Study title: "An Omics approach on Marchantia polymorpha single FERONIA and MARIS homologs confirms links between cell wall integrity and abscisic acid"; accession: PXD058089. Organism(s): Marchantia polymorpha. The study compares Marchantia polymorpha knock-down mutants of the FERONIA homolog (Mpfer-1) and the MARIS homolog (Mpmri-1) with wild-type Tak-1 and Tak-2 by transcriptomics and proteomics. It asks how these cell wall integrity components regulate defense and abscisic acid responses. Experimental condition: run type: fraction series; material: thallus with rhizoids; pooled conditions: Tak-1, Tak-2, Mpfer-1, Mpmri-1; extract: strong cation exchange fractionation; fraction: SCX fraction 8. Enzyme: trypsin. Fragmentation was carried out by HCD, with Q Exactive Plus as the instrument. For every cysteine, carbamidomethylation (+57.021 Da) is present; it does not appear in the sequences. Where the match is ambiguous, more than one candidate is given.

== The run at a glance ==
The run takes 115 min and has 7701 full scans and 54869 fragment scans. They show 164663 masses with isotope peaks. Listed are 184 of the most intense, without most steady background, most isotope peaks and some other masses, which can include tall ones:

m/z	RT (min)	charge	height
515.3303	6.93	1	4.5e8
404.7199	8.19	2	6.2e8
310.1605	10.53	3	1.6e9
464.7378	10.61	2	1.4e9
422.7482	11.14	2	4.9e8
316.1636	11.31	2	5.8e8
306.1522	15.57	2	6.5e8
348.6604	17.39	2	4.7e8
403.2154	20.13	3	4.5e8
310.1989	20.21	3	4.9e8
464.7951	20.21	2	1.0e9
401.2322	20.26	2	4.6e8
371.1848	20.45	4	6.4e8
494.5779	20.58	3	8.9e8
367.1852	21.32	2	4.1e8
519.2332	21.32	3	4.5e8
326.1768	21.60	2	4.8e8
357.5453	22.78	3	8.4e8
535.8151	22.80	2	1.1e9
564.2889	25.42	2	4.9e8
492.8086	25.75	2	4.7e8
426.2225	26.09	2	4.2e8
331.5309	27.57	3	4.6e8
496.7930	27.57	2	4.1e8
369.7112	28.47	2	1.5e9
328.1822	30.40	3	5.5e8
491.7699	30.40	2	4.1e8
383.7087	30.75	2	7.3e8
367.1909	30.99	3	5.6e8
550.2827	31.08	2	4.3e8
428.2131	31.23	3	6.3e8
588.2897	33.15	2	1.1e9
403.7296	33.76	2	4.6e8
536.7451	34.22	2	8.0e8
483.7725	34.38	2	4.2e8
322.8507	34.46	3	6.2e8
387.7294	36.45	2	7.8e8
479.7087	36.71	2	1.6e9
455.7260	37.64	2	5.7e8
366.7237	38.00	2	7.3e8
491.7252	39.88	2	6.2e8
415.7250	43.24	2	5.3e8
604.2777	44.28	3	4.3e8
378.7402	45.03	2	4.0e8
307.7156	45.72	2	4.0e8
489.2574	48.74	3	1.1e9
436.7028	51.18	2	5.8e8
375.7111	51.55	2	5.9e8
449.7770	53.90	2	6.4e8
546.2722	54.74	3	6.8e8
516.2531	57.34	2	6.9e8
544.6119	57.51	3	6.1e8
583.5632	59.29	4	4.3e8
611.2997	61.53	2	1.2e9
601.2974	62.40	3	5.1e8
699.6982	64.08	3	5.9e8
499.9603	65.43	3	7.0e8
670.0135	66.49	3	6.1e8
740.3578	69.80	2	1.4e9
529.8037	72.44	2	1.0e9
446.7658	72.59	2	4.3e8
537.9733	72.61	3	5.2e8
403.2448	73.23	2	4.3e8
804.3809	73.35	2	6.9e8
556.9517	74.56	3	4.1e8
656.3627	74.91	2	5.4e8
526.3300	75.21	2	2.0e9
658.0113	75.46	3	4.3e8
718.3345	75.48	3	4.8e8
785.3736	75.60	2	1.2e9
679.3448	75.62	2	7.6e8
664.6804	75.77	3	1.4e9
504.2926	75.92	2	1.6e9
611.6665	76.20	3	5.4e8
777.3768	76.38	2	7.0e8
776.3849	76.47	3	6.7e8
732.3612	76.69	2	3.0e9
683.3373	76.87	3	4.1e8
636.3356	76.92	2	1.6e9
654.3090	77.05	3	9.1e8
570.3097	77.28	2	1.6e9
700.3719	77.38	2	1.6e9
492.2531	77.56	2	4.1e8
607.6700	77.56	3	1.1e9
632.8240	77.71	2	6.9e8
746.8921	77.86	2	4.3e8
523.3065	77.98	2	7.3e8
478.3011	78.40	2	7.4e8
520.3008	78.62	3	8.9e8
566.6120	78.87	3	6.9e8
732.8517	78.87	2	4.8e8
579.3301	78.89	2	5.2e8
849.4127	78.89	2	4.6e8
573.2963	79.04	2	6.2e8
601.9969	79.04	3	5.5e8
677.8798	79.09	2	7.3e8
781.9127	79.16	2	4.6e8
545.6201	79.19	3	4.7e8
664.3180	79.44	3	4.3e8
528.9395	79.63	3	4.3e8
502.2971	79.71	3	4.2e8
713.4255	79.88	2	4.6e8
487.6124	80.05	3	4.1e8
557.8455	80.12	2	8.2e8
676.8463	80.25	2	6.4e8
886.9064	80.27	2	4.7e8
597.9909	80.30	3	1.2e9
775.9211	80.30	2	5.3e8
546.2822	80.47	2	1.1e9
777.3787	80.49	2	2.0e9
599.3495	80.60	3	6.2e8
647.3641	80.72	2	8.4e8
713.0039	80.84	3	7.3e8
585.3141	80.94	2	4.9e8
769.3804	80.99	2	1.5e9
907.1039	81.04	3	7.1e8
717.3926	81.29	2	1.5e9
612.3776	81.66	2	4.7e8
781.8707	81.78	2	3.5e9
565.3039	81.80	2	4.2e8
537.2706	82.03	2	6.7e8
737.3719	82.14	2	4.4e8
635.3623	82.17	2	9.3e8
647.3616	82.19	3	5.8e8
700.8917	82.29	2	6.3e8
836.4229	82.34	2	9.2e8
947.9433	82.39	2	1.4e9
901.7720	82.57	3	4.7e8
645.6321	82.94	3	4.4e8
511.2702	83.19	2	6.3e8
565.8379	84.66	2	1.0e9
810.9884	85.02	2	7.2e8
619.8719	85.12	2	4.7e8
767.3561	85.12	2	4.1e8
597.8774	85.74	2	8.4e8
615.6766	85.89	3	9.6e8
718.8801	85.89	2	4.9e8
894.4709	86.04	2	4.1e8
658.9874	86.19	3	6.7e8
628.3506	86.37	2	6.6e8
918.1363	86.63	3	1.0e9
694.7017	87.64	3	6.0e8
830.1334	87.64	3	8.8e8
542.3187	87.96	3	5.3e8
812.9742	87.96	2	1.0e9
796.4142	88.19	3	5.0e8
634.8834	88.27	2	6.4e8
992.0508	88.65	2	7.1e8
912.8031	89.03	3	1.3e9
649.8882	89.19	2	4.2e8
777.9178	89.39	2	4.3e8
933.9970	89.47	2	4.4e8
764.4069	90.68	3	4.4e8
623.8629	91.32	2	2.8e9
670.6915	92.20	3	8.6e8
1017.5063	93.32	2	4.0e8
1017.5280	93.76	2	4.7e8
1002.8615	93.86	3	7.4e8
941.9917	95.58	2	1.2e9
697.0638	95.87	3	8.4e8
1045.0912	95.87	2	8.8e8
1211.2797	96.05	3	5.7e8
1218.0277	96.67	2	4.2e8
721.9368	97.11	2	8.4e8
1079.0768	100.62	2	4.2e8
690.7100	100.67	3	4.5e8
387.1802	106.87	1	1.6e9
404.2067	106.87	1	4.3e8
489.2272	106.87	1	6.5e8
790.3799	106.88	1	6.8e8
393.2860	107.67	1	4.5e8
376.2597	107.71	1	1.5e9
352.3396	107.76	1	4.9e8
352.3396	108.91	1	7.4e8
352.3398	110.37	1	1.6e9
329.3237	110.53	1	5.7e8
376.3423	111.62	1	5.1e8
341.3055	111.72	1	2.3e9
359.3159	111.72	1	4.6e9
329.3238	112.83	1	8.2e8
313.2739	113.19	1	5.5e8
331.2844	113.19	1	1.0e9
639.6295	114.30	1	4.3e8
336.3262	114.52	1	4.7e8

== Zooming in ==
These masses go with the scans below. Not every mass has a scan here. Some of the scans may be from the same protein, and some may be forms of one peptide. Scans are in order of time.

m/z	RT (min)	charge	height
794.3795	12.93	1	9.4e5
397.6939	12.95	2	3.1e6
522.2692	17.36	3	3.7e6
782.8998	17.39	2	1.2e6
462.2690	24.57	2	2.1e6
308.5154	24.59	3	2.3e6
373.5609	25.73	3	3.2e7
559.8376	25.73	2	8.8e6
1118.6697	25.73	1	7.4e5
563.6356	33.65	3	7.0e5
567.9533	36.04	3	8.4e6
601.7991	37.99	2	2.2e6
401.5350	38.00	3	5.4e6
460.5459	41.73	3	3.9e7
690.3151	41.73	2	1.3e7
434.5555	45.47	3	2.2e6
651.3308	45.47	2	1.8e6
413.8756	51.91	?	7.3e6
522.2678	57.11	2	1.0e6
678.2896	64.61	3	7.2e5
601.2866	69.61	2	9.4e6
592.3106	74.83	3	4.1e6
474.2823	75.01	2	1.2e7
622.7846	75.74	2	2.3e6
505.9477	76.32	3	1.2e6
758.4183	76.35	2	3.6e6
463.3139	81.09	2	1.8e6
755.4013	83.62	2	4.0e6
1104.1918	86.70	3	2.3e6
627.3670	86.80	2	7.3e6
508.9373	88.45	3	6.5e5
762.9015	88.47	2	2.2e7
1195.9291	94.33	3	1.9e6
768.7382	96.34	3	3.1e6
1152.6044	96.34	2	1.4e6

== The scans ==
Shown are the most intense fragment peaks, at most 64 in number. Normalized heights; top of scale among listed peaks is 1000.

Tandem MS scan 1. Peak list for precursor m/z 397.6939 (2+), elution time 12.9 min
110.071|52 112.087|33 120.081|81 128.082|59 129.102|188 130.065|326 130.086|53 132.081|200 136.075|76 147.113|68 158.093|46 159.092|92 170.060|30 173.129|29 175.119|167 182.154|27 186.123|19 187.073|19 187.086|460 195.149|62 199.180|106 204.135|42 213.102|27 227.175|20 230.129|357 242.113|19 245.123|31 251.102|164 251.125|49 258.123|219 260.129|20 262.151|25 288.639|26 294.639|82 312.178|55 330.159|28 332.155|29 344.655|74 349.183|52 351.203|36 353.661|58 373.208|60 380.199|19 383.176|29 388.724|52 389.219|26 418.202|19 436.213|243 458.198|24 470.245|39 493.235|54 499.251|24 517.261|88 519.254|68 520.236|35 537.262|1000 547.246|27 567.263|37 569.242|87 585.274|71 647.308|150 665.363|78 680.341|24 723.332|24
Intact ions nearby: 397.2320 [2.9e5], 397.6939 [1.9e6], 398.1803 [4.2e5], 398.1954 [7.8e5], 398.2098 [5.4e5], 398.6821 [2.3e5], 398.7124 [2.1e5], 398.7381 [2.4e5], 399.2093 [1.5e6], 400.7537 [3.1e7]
Top hit: AWTSSSR
Conf.: 0.99
Annotation:
112.087 → imm R-NH3
158.093 → y1-NH3
159.092 → imm W
175.119 → y1
230.129 → a2
245.123 → y2-NH3
258.123 → b2
260.129 → y5-H2O++
262.151 → y2
332.155 → y3-NH3
349.183 → y3
353.661 → y6-NH3++
418.202 → y4-H2O
436.213 → y4
519.254 → y5-H2O
520.236 → y5-NH3
537.262 → y5

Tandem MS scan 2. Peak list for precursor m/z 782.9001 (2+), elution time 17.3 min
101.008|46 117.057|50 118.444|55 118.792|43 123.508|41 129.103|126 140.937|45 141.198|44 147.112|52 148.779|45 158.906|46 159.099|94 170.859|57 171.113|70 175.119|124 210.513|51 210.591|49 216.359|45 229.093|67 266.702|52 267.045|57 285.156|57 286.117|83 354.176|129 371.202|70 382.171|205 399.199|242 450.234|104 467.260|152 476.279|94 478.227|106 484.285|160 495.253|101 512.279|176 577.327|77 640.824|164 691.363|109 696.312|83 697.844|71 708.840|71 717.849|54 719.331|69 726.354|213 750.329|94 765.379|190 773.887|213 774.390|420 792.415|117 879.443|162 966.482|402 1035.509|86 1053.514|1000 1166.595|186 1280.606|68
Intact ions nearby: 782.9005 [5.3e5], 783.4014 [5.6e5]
Top hit: LGNNLSSSTNTGSGKK
Conf.: 0.99
Annotation:
129.103 → y1-H2O
147.112 → y1
171.113 → b2
229.093 → NN internal
285.156 → b3
371.202 → a4
382.171 → b4-NH3
399.199 → b4
476.279 → y5
484.285 → a5
495.253 → b5-NH3
512.279 → b5
577.327 → y6
640.824 → y13++
691.363 → y7
697.844 → y14++
717.849 → y15-NH3++
726.354 → y15++
773.887 → precursor-H2O++
774.390 → precursor-NH3++
792.415 → y8
879.443 → y9
966.482 → y10
1035.509 → y11-H2O
1053.514 → y11
1166.595 → y12

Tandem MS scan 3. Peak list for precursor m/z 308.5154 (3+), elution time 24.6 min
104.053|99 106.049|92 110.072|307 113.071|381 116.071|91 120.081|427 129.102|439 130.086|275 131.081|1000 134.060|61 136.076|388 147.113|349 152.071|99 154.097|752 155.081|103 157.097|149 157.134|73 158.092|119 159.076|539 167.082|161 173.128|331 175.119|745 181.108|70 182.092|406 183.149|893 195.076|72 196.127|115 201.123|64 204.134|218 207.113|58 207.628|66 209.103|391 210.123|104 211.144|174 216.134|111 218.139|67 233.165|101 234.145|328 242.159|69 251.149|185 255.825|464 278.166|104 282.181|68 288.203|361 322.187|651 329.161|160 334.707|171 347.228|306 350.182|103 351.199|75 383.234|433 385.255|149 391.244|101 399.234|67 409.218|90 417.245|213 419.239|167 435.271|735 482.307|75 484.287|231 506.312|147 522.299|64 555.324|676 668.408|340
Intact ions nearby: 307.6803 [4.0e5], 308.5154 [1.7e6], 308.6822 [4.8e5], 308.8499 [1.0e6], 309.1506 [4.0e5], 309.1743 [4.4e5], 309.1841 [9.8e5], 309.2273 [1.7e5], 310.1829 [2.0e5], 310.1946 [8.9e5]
Top hit: ASPIAHLSK
Conf.: 0.99
Annotation:
110.072 → imm H
129.102 → y1-H2O
130.086 → y1-NH3
131.081 → a2
147.113 → y1
159.076 → b2
216.134 → y2-H2O
234.145 → y2
255.825 → y7+++
278.166 → y5++
282.181 → PIA internal
322.187 → IAH internal
334.707 → y6++
347.228 → y3
351.199 → b4-H2O
383.234 → y7++
409.218 → AHLS internal
419.239 → PIAH internal
435.271 → IAHL internal
484.287 → y4
555.324 → y5
668.408 → y6

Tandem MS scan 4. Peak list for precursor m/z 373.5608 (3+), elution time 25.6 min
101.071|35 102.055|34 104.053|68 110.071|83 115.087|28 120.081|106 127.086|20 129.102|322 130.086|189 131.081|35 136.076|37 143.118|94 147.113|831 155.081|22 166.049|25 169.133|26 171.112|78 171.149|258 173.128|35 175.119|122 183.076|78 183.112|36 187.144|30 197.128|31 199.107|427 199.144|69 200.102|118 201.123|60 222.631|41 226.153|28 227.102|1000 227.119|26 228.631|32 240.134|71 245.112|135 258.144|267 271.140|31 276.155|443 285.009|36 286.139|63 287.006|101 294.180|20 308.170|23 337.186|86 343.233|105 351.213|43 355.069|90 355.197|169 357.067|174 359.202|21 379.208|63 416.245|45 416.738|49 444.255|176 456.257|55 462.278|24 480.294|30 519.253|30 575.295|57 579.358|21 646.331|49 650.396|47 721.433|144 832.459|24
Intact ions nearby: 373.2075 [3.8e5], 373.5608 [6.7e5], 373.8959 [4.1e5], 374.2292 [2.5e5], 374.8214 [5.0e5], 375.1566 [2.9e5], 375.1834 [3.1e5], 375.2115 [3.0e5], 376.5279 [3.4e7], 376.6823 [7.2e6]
Top hit: VVAQAAVHPVK
Conf.: 0.99
Annotation:
101.071 → imm Q
110.071 → imm H
129.102 → y1-H2O
130.086 → y1-NH3
147.113 → y1
171.149 → a2
199.144 → b2
271.140 → AQA internal
308.170 → AVH internal
343.233 → y3
379.208 → AAVH internal
416.738 → y8-NH3++
462.278 → y4-H2O
480.294 → y4
579.358 → y5
650.396 → y6
721.433 → y7
832.459 → y8-NH3

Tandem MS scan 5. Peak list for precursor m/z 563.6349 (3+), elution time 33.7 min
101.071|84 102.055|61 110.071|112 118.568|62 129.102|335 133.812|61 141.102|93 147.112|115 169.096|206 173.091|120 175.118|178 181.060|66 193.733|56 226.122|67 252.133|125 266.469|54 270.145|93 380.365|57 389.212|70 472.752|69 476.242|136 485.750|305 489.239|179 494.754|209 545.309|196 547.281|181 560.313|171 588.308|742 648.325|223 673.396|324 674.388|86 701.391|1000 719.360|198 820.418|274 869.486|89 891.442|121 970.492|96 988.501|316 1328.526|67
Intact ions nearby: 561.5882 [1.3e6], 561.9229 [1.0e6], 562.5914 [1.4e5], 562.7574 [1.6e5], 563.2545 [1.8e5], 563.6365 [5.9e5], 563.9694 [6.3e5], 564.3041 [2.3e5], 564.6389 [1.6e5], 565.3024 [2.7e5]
Top hit: RTSSGVLPATATASAGNK
Conf.: 0.99
Annotation:
129.102 → y1-H2O
141.102 → PA-CO internal
147.112 → y1
169.096 → PA internal
173.091 → AT internal
252.133 → PAT-H2O internal
270.145 → PAT internal
389.212 → y4
476.242 → y5
485.750 → y11-H2O++
489.239 → b5
494.754 → y11++
547.281 → y6
560.313 → a6
588.308 → b6
648.325 → y7
673.396 → a7
701.391 → b7
719.360 → y8
820.418 → y9
869.486 → b9
891.442 → y10
970.492 → y11-H2O
988.501 → y11

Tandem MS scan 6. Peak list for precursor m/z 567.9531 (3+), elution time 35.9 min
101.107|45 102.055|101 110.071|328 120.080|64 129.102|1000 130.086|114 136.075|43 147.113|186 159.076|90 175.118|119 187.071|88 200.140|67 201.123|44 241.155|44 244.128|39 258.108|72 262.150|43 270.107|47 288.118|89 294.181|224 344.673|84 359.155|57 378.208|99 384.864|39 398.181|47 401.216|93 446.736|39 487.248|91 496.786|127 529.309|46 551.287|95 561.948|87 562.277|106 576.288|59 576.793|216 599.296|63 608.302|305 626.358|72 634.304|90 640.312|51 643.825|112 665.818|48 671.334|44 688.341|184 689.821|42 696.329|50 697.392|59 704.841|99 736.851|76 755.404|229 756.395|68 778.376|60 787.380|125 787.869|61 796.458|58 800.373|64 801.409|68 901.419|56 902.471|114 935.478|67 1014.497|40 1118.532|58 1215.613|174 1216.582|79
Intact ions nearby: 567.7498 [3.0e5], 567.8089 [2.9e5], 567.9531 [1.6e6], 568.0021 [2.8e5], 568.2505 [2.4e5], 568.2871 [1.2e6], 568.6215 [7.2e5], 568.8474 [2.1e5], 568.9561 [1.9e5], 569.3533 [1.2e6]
Top hit: KTGEAPSETLHQEFK
Conf.: 0.99
Annotation:
101.107 → a1
102.055 → imm E
110.071 → imm H
120.080 → imm F
129.102 → y1-H2O
130.086 → y1-NH3
147.113 → y1
159.076 → TG internal
187.071 → GE internal
244.128 → b5++
258.108 → QE internal
270.107 → TGE-H2O internal
288.118 → TGE internal
294.181 → y2
344.673 → y5++
359.155 → TGEA internal
401.216 → y6++
487.248 → b5
551.287 → y4
561.948 → precursor-H2O+++
562.277 → precursor-NH3+++
576.288 → b11++
599.296 → y10-H2O++
608.302 → y10++
640.312 → b12++
643.825 → y11++
671.334 → b7
688.341 → y5
696.329 → b13-NH3++
704.841 → b13++
736.851 → y13++
778.376 → b14++
787.380 → y14++
800.373 → b8
901.419 → b9
902.471 → y7
1014.497 → b10
1118.532 → y9
1215.613 → y10

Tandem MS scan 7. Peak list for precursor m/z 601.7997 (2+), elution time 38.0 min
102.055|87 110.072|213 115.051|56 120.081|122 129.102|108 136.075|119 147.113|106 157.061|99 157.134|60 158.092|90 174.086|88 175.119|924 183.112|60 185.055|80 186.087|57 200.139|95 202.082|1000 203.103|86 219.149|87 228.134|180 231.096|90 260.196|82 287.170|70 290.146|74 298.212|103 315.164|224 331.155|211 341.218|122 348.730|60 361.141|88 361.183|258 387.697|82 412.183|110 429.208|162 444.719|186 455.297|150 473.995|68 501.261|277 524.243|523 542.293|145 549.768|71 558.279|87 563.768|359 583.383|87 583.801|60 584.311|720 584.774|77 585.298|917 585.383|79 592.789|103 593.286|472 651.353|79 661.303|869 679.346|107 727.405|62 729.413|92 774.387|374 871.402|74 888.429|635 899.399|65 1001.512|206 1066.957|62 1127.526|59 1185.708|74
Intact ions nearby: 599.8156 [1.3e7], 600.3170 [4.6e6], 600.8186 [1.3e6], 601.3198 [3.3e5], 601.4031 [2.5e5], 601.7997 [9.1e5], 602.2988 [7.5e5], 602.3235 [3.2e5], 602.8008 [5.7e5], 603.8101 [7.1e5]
Top hit: SNLNLHYADR
Conf.: 0.99
Annotation:
110.072 → imm H
136.075 → imm Y
158.092 → y1-NH3
174.086 → a2
175.119 → y1
185.055 → b2-NH3
200.139 → NL-CO internal
202.082 → b2
228.134 → NL internal
287.170 → a3
290.146 → y2
315.164 → b3
331.155 → y5++
341.218 → LNL internal
361.183 → y3
387.697 → y6++
412.183 → b4-NH3
429.208 → b4
444.719 → y7++
501.261 → y8++
524.243 → y4
542.293 → b5
549.768 → y9-NH3++
558.279 → y9++
592.789 → precursor-H2O++
593.286 → precursor-NH3++
651.353 → a6
661.303 → y5
679.346 → b6
774.387 → y6
871.402 → y7-NH3
888.429 → y7
1001.512 → y8

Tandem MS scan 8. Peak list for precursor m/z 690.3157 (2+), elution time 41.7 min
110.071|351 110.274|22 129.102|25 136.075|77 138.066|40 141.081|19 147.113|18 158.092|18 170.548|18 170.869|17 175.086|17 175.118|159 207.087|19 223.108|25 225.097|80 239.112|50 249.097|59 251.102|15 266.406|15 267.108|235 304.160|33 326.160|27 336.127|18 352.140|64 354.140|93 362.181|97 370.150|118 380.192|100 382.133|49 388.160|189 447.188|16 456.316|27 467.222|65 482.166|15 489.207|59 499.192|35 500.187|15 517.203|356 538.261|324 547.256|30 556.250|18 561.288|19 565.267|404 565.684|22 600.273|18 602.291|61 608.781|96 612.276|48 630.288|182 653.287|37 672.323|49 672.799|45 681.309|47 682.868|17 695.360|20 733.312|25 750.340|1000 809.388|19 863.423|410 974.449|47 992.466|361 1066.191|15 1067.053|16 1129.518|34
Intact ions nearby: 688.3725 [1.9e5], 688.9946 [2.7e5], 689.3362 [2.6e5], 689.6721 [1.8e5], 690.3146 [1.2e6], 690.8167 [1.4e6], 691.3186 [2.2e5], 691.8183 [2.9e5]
Top hit: YSHEIPDAYER
Conf.: 0.99
Annotation:
110.071 → imm H
136.075 → imm Y
158.092 → y1-NH3
175.118 → y1
207.087 → SH-H2O internal
223.108 → a2
225.097 → SH internal
239.112 → HE-CO internal
249.097 → HE-H2O internal
251.102 → b2
267.108 → HE internal
304.160 → y2
336.127 → SHE-H2O internal
354.140 → SHE internal
362.181 → HEI-H2O internal
370.150 → b3-H2O
380.192 → HEI internal
388.160 → b3
447.188 → PDAY internal
467.222 → y3
489.207 → a4
499.192 → b4-H2O
517.203 → b4
538.261 → y4
565.267 → y9++
600.273 → y10-NH3++
602.291 → a5
608.781 → y10++
612.276 → b5-H2O
630.288 → b5
653.287 → y5
681.309 → precursor-H2O++
733.312 → y6-NH3
750.340 → y6
863.423 → y7
974.449 → y8-H2O
992.466 → y8
1129.518 → y9

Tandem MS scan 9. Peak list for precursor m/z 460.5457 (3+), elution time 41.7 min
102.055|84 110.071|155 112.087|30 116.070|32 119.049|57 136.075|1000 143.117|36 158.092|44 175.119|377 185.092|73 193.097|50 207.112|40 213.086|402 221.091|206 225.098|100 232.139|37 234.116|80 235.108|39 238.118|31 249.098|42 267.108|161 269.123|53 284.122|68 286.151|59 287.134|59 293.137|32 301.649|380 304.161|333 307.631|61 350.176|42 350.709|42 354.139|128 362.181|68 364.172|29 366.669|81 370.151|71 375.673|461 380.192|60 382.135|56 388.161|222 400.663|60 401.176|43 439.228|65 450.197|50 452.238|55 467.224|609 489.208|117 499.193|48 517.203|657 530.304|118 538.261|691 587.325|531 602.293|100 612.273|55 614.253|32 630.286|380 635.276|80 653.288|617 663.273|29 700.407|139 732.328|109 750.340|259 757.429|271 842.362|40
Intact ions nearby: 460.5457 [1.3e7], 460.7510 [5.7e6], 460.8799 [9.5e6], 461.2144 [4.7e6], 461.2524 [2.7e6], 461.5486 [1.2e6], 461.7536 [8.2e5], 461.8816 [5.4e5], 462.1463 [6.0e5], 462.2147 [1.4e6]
The same neutral mass as scan 8, in a different charge state and at about the same time. Recurring here: that scan's b4, b5, y1, y2, y3, y4, y5 and y6.
Top hit: YSHEIPDAYER
Conf.: 0.99
Annotation:
102.055 → imm E
110.071 → imm H
112.087 → imm R-NH3
136.075 → imm Y
158.092 → y1-NH3
175.119 → y1
185.092 → PD-CO internal
207.112 → AY-CO internal
213.086 → PD internal
225.098 → SH internal
234.116 → y3++
235.108 → AY internal
249.098 → HE-H2O internal
267.108 → HE internal
284.122 → PDA internal
286.151 → y2-H2O
287.134 → y2-NH3
304.161 → y2
354.139 → SHE internal
362.181 → HEI-H2O internal
364.172 → b6++
366.669 → y6-H2O++
370.151 → b3-H2O
375.673 → y6++
380.192 → HEI internal
388.161 → b3
450.197 → y3-NH3
467.224 → y3
489.208 → a4
499.193 → b4-H2O
517.203 → b4
538.261 → y4
602.293 → a5
612.273 → b5-H2O
630.286 → b5
635.276 → y5-H2O
653.288 → y5
732.328 → y6-H2O
750.340 → y6
842.362 → b7
Probably co-isolated: YGLGGGIQR (2+), giving b2 221.091, y5 530.304, y6 587.325, y7 700.407, y8 757.429

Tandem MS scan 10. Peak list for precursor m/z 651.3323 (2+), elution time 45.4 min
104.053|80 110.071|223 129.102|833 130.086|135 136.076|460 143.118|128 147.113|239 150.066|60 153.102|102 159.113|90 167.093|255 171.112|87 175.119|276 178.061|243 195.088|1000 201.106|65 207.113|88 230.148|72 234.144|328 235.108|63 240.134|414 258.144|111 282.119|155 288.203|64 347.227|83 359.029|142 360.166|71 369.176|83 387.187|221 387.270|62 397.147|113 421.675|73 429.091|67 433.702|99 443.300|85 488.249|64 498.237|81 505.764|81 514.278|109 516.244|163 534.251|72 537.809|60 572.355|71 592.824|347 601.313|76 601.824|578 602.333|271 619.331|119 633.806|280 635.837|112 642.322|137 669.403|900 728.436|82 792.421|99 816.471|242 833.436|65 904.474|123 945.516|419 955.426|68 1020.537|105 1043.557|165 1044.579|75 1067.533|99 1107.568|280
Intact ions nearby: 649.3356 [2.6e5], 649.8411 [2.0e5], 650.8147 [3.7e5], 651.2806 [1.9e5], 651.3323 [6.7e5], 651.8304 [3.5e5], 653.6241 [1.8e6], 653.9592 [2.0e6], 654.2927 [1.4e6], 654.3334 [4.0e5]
Top hit: GHSDIANM[+15.9949]LISK
Conf.: 0.99
Annotation:
104.053 → imm M
110.071 → imm H
129.102 → y1-H2O
130.086 → y1-NH3
147.113 → y1
167.093 → a2
195.088 → b2
234.144 → y2
282.119 → b3
347.227 → y3
387.187 → SDIA internal
397.147 → b4
421.675 → b8++
488.249 → NM[+15.9949]LI internal
619.331 → precursor-CH4SO++
642.322 → precursor-H2O++
792.421 → y7
955.426 → b9
1020.537 → y9
1107.568 → y10

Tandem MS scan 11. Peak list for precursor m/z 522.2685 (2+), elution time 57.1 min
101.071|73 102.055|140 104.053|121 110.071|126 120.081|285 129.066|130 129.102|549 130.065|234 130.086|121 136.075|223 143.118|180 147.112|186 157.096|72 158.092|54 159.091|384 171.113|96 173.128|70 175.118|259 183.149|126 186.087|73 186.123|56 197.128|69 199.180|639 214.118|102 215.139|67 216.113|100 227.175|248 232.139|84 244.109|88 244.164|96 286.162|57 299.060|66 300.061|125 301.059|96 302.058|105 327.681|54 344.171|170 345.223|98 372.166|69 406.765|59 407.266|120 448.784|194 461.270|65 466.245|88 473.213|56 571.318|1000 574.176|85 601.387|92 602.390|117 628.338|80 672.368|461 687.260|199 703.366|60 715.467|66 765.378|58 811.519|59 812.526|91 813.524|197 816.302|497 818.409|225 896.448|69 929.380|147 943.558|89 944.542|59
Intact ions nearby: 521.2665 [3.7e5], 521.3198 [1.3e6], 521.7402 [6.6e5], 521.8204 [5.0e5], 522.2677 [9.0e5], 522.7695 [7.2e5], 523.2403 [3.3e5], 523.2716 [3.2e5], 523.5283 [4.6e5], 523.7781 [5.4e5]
Top hit: AGGWTPELGR
Conf.: 0.99
Annotation:
101.071 → a2
102.055 → imm E
129.066 → b2
158.092 → a3
159.091 → imm W
175.118 → y1
186.087 → b3
232.139 → y2
286.162 → y5++
327.681 → y6-H2O++
344.171 → a4
345.223 → y3
372.166 → b4
473.213 → b5
571.318 → y5
672.368 → y6

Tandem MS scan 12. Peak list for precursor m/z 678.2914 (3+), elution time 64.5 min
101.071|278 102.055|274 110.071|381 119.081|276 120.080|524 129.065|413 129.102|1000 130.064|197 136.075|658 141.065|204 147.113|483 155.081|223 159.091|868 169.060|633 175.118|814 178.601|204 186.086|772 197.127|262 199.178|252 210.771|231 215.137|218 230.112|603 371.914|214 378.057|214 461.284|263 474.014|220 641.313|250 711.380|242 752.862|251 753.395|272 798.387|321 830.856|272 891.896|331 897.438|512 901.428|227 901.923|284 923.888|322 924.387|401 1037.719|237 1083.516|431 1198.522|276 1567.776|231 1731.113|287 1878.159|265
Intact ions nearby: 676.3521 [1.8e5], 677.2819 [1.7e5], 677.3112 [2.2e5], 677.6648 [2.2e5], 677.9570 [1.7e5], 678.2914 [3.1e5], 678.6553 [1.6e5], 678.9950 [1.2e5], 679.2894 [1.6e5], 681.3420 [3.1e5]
Top hit: GQGEWM[+15.9949]EDWGESYTGKR picked at isotope +1
Conf.: 0.75
Competing matches: GQGEW[+15.9949]MEDWGESYTGKR picked at isotope +1 0.15
Too few site-determining ions to place the modification firmly.
Annotation (top candidate):
101.071 → imm Q
102.055 → imm E
136.075 → imm Y
159.091 → imm W
169.060 → b2-NH3
175.118 → y1
186.086 → b2
461.284 → y4
711.380 → y6
830.856 → y13++
897.438 → y8
923.888 → y15++
924.387 → y15++ isotope
1083.516 → y9

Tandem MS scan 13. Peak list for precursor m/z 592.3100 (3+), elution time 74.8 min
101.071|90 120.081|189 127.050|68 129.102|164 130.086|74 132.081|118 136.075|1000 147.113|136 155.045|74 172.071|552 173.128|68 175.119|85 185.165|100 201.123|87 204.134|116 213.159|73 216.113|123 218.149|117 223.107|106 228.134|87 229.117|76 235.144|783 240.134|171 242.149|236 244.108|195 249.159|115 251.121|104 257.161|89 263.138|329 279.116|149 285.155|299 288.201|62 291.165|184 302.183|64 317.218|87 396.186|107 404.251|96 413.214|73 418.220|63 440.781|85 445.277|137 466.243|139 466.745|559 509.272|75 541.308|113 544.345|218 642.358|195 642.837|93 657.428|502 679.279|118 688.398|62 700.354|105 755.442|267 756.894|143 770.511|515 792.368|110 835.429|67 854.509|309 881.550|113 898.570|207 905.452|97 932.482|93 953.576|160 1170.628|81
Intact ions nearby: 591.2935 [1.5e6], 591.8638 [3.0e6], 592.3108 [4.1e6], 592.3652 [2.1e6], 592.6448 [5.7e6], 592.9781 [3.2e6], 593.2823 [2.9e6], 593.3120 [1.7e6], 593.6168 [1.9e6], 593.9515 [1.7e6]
Top hit: VYLDNGCVVLTHISGK
Conf.: 0.99
Annotation:
129.102 → y1-H2O
130.086 → y1-NH3
136.075 → imm Y
147.113 → y1
204.134 → y2
235.144 → a2
263.138 → b2
291.165 → y3
404.251 → y4
541.308 → y5
642.358 → y6
642.837 → y12++
700.354 → y13++
755.442 → y7
756.894 → y14++
854.509 → y8
953.576 → y9
1170.628 → y11

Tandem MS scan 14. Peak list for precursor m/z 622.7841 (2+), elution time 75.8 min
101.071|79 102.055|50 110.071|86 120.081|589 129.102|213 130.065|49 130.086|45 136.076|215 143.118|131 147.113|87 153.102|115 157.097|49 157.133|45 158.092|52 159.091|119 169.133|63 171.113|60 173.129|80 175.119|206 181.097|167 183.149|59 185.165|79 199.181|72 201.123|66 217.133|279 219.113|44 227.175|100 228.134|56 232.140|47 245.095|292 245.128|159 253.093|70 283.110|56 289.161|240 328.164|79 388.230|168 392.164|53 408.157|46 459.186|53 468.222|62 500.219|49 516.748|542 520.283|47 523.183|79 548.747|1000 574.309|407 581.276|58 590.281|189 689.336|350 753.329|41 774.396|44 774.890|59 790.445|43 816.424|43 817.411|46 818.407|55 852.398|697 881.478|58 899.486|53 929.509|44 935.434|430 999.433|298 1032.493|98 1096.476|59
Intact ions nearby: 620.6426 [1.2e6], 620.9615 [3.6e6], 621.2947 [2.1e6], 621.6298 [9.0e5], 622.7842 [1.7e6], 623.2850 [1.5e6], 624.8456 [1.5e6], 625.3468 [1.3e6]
Top hit: no reliable match

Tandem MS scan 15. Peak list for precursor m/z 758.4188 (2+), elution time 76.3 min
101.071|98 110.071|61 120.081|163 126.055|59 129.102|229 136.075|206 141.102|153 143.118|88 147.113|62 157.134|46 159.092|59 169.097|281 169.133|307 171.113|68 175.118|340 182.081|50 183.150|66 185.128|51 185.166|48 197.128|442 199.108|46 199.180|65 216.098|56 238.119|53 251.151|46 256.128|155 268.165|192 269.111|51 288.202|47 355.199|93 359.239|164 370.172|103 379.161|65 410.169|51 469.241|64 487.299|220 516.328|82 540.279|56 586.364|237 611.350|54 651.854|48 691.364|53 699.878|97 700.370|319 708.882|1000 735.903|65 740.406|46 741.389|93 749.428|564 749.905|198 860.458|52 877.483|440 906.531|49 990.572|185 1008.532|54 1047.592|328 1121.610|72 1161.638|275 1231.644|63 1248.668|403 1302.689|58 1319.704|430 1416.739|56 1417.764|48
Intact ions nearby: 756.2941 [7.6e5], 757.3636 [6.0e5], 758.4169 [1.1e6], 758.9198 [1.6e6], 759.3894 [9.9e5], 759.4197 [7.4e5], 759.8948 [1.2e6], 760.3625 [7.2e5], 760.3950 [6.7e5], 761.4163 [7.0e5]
Top hit: VPASNGLQYVQALR
Conf.: 0.99
Annotation:
101.071 → imm Q
136.075 → imm Y
141.102 → PA-CO internal
143.118 → GL-CO internal
157.134 → AL-CO internal
169.097 → PA internal
169.133 → a2
171.113 → GL internal
175.118 → y1
185.128 → AL internal
197.128 → b2
238.119 → PAS-H2O internal
256.128 → PAS internal
268.165 → b3
288.202 → y2
355.199 → b4
359.239 → y3
370.172 → PASN internal
469.241 → b5
487.299 → y4
540.279 → PASNGL internal
586.364 → y5
699.878 → y13-H2O++
700.370 → y13-NH3++
708.882 → y13++
749.428 → y6
749.905 → precursor-NH3++
860.458 → y7-NH3
877.483 → y7
990.572 → y8
1047.592 → y9
1161.638 → y10
1231.644 → y11-NH3
1248.668 → y11
1302.689 → y12-NH3
1319.704 → y12

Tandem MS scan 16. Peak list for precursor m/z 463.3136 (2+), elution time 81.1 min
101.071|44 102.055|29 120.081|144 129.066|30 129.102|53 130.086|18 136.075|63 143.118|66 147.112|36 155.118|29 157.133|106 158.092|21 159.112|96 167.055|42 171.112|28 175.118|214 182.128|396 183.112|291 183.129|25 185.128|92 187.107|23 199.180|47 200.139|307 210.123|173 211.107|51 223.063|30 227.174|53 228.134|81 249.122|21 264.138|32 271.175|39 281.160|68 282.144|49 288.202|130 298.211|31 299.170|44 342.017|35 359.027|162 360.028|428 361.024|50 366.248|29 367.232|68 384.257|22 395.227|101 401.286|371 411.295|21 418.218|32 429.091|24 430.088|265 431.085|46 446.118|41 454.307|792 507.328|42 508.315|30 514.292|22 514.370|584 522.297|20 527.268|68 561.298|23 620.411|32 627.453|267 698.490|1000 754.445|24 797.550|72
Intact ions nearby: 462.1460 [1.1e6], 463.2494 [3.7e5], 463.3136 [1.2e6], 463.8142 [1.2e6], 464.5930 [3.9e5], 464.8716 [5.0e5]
Top hit: QVALLLLR
Conf.: 0.99
Annotation:
101.071 → a1
143.118 → VA-CO internal
157.133 → AL-CO internal
158.092 → y1-NH3
171.112 → VA internal
175.118 → y1
185.128 → AL internal
199.180 → LL-CO internal
200.139 → a2
210.123 → b2-H2O
211.107 → b2-NH3
227.174 → LL internal
228.134 → b2
271.175 → a3
281.160 → b3-H2O
282.144 → b3-NH3
288.202 → y2
298.211 → ALL internal
299.170 → b3
384.257 → y3-NH3
395.227 → b4-NH3
401.286 → y3
411.295 → ALLL internal
454.307 → precursor-H2O++
507.328 → b5-H2O
508.315 → b5-NH3
514.370 → y4
620.411 → b6-H2O
627.453 → y5
698.490 → y6

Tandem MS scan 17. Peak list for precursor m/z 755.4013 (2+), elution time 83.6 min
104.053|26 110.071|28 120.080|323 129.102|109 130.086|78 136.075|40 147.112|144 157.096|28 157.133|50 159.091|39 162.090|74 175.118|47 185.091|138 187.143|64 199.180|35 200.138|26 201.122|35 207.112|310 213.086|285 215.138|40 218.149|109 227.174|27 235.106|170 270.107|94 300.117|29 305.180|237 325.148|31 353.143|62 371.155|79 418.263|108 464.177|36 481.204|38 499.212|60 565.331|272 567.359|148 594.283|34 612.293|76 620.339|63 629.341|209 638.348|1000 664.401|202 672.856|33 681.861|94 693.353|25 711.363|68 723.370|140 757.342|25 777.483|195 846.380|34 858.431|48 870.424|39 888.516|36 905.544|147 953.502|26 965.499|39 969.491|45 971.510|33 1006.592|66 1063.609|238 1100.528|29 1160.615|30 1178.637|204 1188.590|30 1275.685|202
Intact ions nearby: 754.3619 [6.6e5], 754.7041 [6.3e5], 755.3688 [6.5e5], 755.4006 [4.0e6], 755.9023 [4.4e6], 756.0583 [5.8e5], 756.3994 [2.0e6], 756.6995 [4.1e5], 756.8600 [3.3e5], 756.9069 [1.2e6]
Top hit: FSPDGTQLVFLSAK
Conf.: 0.99
Annotation:
120.080 → imm F
129.102 → y1-H2O
130.086 → y1-NH3
147.112 → y1
157.096 → SP-CO internal
185.091 → SP internal
200.138 → y2-H2O
201.122 → y2-NH3
207.112 → a2
213.086 → PD internal
218.149 → y2
235.106 → b2
270.107 → PDG internal
300.117 → SPD internal
305.180 → y3
371.155 → PDGT internal
418.263 → y4
499.212 → PDGTQ internal
565.331 → y5
612.293 → PDGTQL internal
629.341 → y12-H2O++
638.348 → y12++
664.401 → y6
672.856 → y13-H2O++
681.861 → y13++
777.483 → y7
888.516 → y8-NH3
905.544 → y8
1006.592 → y9
1063.609 → y10
1160.615 → y11-H2O
1178.637 → y11
1188.590 → b11-NH3
1275.685 → y12

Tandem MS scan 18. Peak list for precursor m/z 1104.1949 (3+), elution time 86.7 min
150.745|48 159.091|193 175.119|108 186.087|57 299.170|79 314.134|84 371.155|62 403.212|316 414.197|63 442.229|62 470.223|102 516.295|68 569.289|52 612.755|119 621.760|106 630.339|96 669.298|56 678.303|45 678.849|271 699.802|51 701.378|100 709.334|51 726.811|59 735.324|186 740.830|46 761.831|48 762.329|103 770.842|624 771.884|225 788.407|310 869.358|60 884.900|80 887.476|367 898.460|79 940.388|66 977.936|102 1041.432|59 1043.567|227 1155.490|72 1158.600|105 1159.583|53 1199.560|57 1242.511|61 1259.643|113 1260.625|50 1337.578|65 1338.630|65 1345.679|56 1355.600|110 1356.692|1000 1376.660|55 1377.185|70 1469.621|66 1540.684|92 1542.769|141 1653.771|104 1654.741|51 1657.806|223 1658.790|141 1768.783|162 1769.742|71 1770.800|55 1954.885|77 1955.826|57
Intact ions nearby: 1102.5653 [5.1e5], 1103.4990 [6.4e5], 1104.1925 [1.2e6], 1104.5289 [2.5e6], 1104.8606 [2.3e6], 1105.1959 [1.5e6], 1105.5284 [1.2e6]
Top hit: AAVDSGAHCATNSLNAIDWPTDGVVSANLPMR
Conf.: 0.99
Annotation:
159.091 → imm W
175.119 → y1
186.087 → NA internal
299.170 → LNA internal
314.134 → PTD internal
371.155 → PTDG internal
403.212 → y3
414.197 → NAID internal
470.223 → PTDGV internal
516.295 → y4
569.289 → PTDGVV internal
612.755 → b13-H2O++
621.760 → b13++
630.339 → y5
669.298 → b14-H2O++
678.303 → b14++
678.849 → y13++
701.378 → y6
709.334 → b8
726.811 → b15-NH3++
735.324 → b15++
761.831 → b16-H2O++
762.329 → b16-NH3++
770.842 → b16++
771.884 → y14++
788.407 → y7
869.358 → b9
884.900 → b18++
887.476 → y8
940.388 → b10
977.936 → b19++
1041.432 → b11
1043.567 → y10
1155.490 → b12
1158.600 → y11
1242.511 → b13
1259.643 → y12
1337.578 → b14-H2O
1355.600 → b14
1356.692 → y13
1540.684 → b16
1542.769 → y14
1653.771 → b17
1657.806 → y15
1768.783 → b18
1954.885 → b19

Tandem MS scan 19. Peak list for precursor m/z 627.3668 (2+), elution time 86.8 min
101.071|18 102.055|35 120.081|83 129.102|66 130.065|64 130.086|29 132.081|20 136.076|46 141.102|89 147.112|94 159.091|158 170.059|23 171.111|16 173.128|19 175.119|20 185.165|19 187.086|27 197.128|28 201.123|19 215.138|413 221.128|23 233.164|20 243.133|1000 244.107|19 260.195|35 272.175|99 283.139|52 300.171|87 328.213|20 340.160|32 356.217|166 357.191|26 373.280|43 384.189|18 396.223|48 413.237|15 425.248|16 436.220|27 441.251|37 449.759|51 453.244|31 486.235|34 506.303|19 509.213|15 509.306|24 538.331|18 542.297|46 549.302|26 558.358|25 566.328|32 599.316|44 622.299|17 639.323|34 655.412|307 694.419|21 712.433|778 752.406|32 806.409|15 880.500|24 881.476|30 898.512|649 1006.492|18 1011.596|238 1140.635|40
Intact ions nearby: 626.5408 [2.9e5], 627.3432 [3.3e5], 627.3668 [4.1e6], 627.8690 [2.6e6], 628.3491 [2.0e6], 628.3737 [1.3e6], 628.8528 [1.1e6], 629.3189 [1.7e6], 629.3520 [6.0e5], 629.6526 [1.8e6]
Top hit: LEIWGPGQLLK
Conf.: 0.99
Annotation:
101.071 → imm Q
102.055 → imm E
129.102 → y1-H2O
130.086 → y1-NH3
147.112 → y1
159.091 → imm W
215.138 → a2
243.133 → b2
244.107 → WG internal
260.195 → y2
272.175 → IW-CO internal
283.139 → PGQ internal
300.171 → IW internal
328.213 → y6++
340.160 → GPGQ internal
356.217 → b3
357.191 → IWG internal
373.280 → y3
396.223 → PGQL internal
441.251 → y8-NH3++
449.759 → y8++
486.235 → EIWG internal
506.303 → y9++
509.306 → PGQLL internal
542.297 → b4
558.358 → y5
599.316 → b5
655.412 → y6
712.433 → y7
898.512 → y8
1011.596 → y9
1140.635 → y10

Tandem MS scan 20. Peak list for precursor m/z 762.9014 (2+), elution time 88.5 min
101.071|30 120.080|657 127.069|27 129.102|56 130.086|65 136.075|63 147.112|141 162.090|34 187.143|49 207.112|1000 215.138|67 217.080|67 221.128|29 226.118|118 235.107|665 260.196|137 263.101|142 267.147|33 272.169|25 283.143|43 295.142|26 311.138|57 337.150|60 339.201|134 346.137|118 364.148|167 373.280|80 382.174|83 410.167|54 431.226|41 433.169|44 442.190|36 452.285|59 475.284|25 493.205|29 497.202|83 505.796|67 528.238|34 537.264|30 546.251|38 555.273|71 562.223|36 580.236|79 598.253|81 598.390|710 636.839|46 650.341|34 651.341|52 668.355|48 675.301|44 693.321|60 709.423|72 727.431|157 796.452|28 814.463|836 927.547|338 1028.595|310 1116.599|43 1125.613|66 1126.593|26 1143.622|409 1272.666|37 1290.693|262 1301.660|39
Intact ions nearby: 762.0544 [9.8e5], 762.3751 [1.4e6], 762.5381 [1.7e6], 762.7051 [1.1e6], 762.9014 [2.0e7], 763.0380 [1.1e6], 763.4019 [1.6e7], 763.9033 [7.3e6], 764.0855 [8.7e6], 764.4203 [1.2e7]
Top hit: SFFDTLSEPQILK
Conf.: 0.99
Annotation:
101.071 → imm Q
120.080 → imm F
129.102 → y1-H2O
130.086 → y1-NH3
147.112 → y1
187.143 → TL-CO internal
207.112 → a2
215.138 → TL internal
217.080 → DT internal
226.118 → PQ internal
235.107 → b2
260.196 → y2
263.101 → FD internal
267.147 → FF-CO internal
295.142 → FF internal
339.201 → PQI internal
346.137 → FDT-H2O internal
364.148 → FDT internal
373.280 → y3
382.174 → b3
410.167 → FFD internal
442.190 → SEPQ internal
452.285 → PQIL internal
497.202 → b4
505.796 → y9-H2O++
580.236 → b5-H2O
598.253 → b5
598.390 → y5
636.839 → y11-H2O++
693.321 → b6-H2O
709.423 → y6-H2O
727.431 → y6
796.452 → y7-H2O
814.463 → y7
927.547 → y8
1028.595 → y9
1125.613 → y10-H2O
1126.593 → y10-NH3
1143.622 → y10
1290.693 → y11

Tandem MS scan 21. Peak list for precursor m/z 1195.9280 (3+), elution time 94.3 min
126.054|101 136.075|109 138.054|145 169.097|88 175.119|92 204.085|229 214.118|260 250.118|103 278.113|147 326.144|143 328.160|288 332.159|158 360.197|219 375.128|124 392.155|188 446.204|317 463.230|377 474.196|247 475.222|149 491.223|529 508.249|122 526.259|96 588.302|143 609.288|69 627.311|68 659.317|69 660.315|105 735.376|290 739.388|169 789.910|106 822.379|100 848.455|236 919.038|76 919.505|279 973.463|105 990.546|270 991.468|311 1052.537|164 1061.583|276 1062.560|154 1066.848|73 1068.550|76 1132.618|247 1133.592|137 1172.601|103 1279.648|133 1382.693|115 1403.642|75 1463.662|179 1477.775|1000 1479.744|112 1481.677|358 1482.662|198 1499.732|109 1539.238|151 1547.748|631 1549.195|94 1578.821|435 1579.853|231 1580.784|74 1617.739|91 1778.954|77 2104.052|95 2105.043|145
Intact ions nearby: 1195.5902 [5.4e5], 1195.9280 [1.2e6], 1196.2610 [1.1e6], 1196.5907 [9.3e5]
Top hit: GGVNYPAYTDDKTVPNNSITPTFAAAALFIDNAR picked at isotope +1
Conf.: 0.98
Annotation:
136.075 → imm Y
169.097 → PA internal
175.119 → y1
214.118 → b3
250.118 → NY-CO internal
278.113 → NY internal
326.144 → PNN internal
328.160 → b4
332.159 → YPA internal
360.197 → y3
446.204 → NYPA internal
463.230 → a5
474.196 → b5-NH3
475.222 → y4
491.223 → b5
526.259 → PNNSI internal
588.302 → y5
627.311 → PNNSIT internal
659.317 → b7
660.315 → b7 isotope
735.376 → y6
739.388 → y14++
789.910 → y15++
822.379 → b8
848.455 → y7
919.505 → y8
990.546 → y9
1052.537 → y20++
1061.583 → y10
1132.618 → y11
1463.662 → b14-H2O
1477.775 → y14
1481.677 → b14
1539.238 → y29-NH3++
1547.748 → y29++
1578.821 → y15
1778.954 → y17
2104.052 → y20
2105.043 → y20 isotope

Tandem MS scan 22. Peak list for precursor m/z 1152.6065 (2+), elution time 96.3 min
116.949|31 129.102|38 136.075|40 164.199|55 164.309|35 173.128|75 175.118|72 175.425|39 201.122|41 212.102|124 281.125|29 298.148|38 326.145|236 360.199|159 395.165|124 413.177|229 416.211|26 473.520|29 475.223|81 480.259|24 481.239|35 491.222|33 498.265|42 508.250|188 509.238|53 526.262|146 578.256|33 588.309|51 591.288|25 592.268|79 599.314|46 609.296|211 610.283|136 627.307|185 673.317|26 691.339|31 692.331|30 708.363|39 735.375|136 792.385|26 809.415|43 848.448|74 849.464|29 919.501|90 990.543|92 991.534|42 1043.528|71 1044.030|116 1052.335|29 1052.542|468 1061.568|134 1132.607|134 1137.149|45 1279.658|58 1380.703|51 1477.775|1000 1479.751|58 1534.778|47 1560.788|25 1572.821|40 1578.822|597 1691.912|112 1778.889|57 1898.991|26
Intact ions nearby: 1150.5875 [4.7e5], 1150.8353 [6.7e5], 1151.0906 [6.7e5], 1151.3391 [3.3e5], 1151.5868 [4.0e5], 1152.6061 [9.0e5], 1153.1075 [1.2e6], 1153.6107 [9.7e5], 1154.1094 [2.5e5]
Top hit: TVPNNSITPTFAAAALFIDNAR
Conf.: 0.99
Annotation:
173.128 → a2
175.118 → y1
201.122 → b2
212.102 → PN internal
326.145 → PNN internal
360.199 → y3
413.177 → PNNS internal
416.211 → NSIT internal
475.223 → y4
498.265 → a5
508.250 → b5-H2O
509.238 → b5-NH3
526.262 → b5
588.309 → y5
627.307 → PNNSIT internal
708.363 → b7-H2O
735.375 → y6
809.415 → b8-H2O
848.448 → y7
919.501 → y8
990.543 → y9
1043.528 → y20-H2O++
1044.030 → y20-NH3++
1052.542 → y20++
1061.568 → y10
1132.607 → y11
1279.658 → y12
1477.775 → y14
1578.822 → y15
1691.912 → y16

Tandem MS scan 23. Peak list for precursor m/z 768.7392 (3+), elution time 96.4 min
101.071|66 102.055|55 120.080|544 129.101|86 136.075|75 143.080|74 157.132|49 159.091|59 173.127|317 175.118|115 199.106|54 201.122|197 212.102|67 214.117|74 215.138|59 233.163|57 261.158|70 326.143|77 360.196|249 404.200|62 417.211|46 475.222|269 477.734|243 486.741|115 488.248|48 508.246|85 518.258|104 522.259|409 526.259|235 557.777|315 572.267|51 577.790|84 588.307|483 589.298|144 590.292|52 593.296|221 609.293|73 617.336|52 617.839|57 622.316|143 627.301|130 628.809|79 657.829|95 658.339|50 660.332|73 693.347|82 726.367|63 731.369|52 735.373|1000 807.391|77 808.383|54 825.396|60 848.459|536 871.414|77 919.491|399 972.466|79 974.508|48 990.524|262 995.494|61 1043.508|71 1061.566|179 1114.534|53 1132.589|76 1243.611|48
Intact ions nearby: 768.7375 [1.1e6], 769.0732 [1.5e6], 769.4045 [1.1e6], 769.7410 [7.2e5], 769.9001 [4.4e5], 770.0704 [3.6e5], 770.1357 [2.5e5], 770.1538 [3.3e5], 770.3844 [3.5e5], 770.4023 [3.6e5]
Same neutral mass as scan 22, at another charge and at about the same time. The peaks in common include that scan's y4, y5, y6, y7, y8, y9, y10 and y11.
Top hit: TVPNNSITPTFAAAALFIDNAR
Conf.: 0.99
Annotation:
120.080 → imm F
143.080 → AA internal
173.127 → a2
175.118 → y1
199.106 → TP internal
201.122 → b2
212.102 → PN internal
214.117 → AAA internal
215.138 → IT internal
233.163 → LF-CO internal
261.158 → LF internal
326.143 → PNN internal
360.196 → y3
417.211 → PTFA internal
475.222 → y4
488.248 → PTFAA internal
508.246 → b5-H2O
526.259 → b5
588.307 → y5
627.301 → PNNSIT internal
726.367 → b7
735.373 → y6
848.459 → y7
919.491 → y8
990.524 → y9
995.494 → y19-NH3++
1061.566 → y10
1132.589 → y11
1243.611 → b12

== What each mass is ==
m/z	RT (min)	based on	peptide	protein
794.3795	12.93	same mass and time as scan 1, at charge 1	AWTSSSR	Acylamino-acid-releasing enzyme (A0AAF6C038)
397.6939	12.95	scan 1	AWTSSSR	Acylamino-acid-releasing enzyme (A0AAF6C038)
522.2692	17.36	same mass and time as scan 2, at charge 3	LGNNLSSSTNTGSGKK	Acylamino-acid-releasing enzyme (A0AAF6C038)
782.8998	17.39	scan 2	LGNNLSSSTNTGSGKK	Acylamino-acid-releasing enzyme (A0AAF6C038)
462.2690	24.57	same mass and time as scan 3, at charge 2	ASPIAHLSK	Acylamino-acid-releasing enzyme (A0AAF6C038)
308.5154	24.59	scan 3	ASPIAHLSK	Acylamino-acid-releasing enzyme (A0AAF6C038)
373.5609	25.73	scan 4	VVAQAAVHPVK	Acylamino-acid-releasing enzyme (A0AAF6C038)
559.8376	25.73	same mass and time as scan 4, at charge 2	VVAQAAVHPVK	Acylamino-acid-releasing enzyme (A0AAF6C038)
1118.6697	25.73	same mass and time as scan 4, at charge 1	VVAQAAVHPVK	Acylamino-acid-releasing enzyme (A0AAF6C038)
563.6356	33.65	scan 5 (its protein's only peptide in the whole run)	RTSSGVLPATATASAGNK	Defective in cullin neddylation protein (A0A2R6WG81) (rests on one peptide)
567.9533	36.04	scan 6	KTGEAPSETLHQEFK	Glucose-6-phosphate 1-dehydrogenase (A0A176WCP8)
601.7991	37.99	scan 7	SNLNLHYADR	Glucose-6-phosphate 1-dehydrogenase (A0A176WCP8)
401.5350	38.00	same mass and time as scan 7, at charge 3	SNLNLHYADR	Glucose-6-phosphate 1-dehydrogenase (A0A176WCP8)
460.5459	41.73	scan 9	YSHEIPDAYER	Glucose-6-phosphate 1-dehydrogenase (A0A176WCP8)
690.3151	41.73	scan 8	YSHEIPDAYER	Glucose-6-phosphate 1-dehydrogenase (A0A176WCP8)
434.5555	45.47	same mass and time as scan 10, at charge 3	GHSDIANM[+15.9949]LISK	Uncharacterized protein (A0A176W9T6)
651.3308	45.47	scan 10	GHSDIANM[+15.9949]LISK	Uncharacterized protein (A0A176W9T6)
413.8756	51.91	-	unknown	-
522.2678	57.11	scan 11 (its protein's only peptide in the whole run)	AGGWTPELGR	MAT1 centre domain-containing protein (A0A176VFG2) (rests on one peptide)
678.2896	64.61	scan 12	GQGEWM[+15.9949]EDWGESYTGKR picked at isotope +1 (site uncertain)	Acylamino-acid-releasing enzyme (A0AAF6C038)
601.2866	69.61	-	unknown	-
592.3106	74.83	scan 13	VYLDNGCVVLTHISGK	infA
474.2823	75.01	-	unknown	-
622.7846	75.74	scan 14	unknown	-
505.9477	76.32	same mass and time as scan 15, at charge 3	VPASNGLQYVQALR	Acylamino-acid-releasing enzyme (A0AAF6C038)
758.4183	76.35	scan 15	VPASNGLQYVQALR	Acylamino-acid-releasing enzyme (A0AAF6C038)
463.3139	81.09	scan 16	QVALLLLR	Uncharacterized protein (A0A176W9T6)
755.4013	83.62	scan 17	FSPDGTQLVFLSAK	Acylamino-acid-releasing enzyme (A0AAF6C038)
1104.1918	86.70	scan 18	AAVDSGAHCATNSLNAIDWPTDGVVSANLPMR	Acylamino-acid-releasing enzyme (A0AAF6C038)
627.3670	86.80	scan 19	LEIWGPGQLLK	Acylamino-acid-releasing enzyme (A0AAF6C038)
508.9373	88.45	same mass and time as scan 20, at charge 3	SFFDTLSEPQILK	Uncharacterized protein (A0A176W9T6)
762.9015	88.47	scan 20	SFFDTLSEPQILK	Uncharacterized protein (A0A176W9T6)
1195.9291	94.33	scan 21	GGVNYPAYTDDKTVPNNSITPTFAAAALFIDNAR picked at isotope +1	Glucose-6-phosphate 1-dehydrogenase (A0A176WCP8)
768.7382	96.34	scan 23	TVPNNSITPTFAAAALFIDNAR	Glucose-6-phosphate 1-dehydrogenase (A0A176WCP8)
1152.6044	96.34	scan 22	TVPNNSITPTFAAAALFIDNAR	Glucose-6-phosphate 1-dehydrogenase (A0A176WCP8)

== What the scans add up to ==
- Scans 1, 2, 3, 4, 12, 15, 17, 18 and 19: 9 peptides of Acylamino-acid-releasing enzyme (Mp_7g15830, A0AAF6C038). These scans cover residues 137-143, 227-237, 306-322, 407-417, 430-475, 568-583, 814-822 and 838-851 of its 895 residues.
- Scans 6, 7, 8, 9, 21, 22 and 23: 5 peptides of Glucose-6-phosphate 1-dehydrogenase (AXG93_3893s1350, A0A176WCP8). These scans cover residues 107-121, 420-453 and 529-549 of its 646 residues.
- Scans 10, 16 and 20: 3 peptides of Uncharacterized protein (AXG93_773s1480, A0A176W9T6). These scans cover residues 51-63, 153-164 and 222-229 of its 266 residues.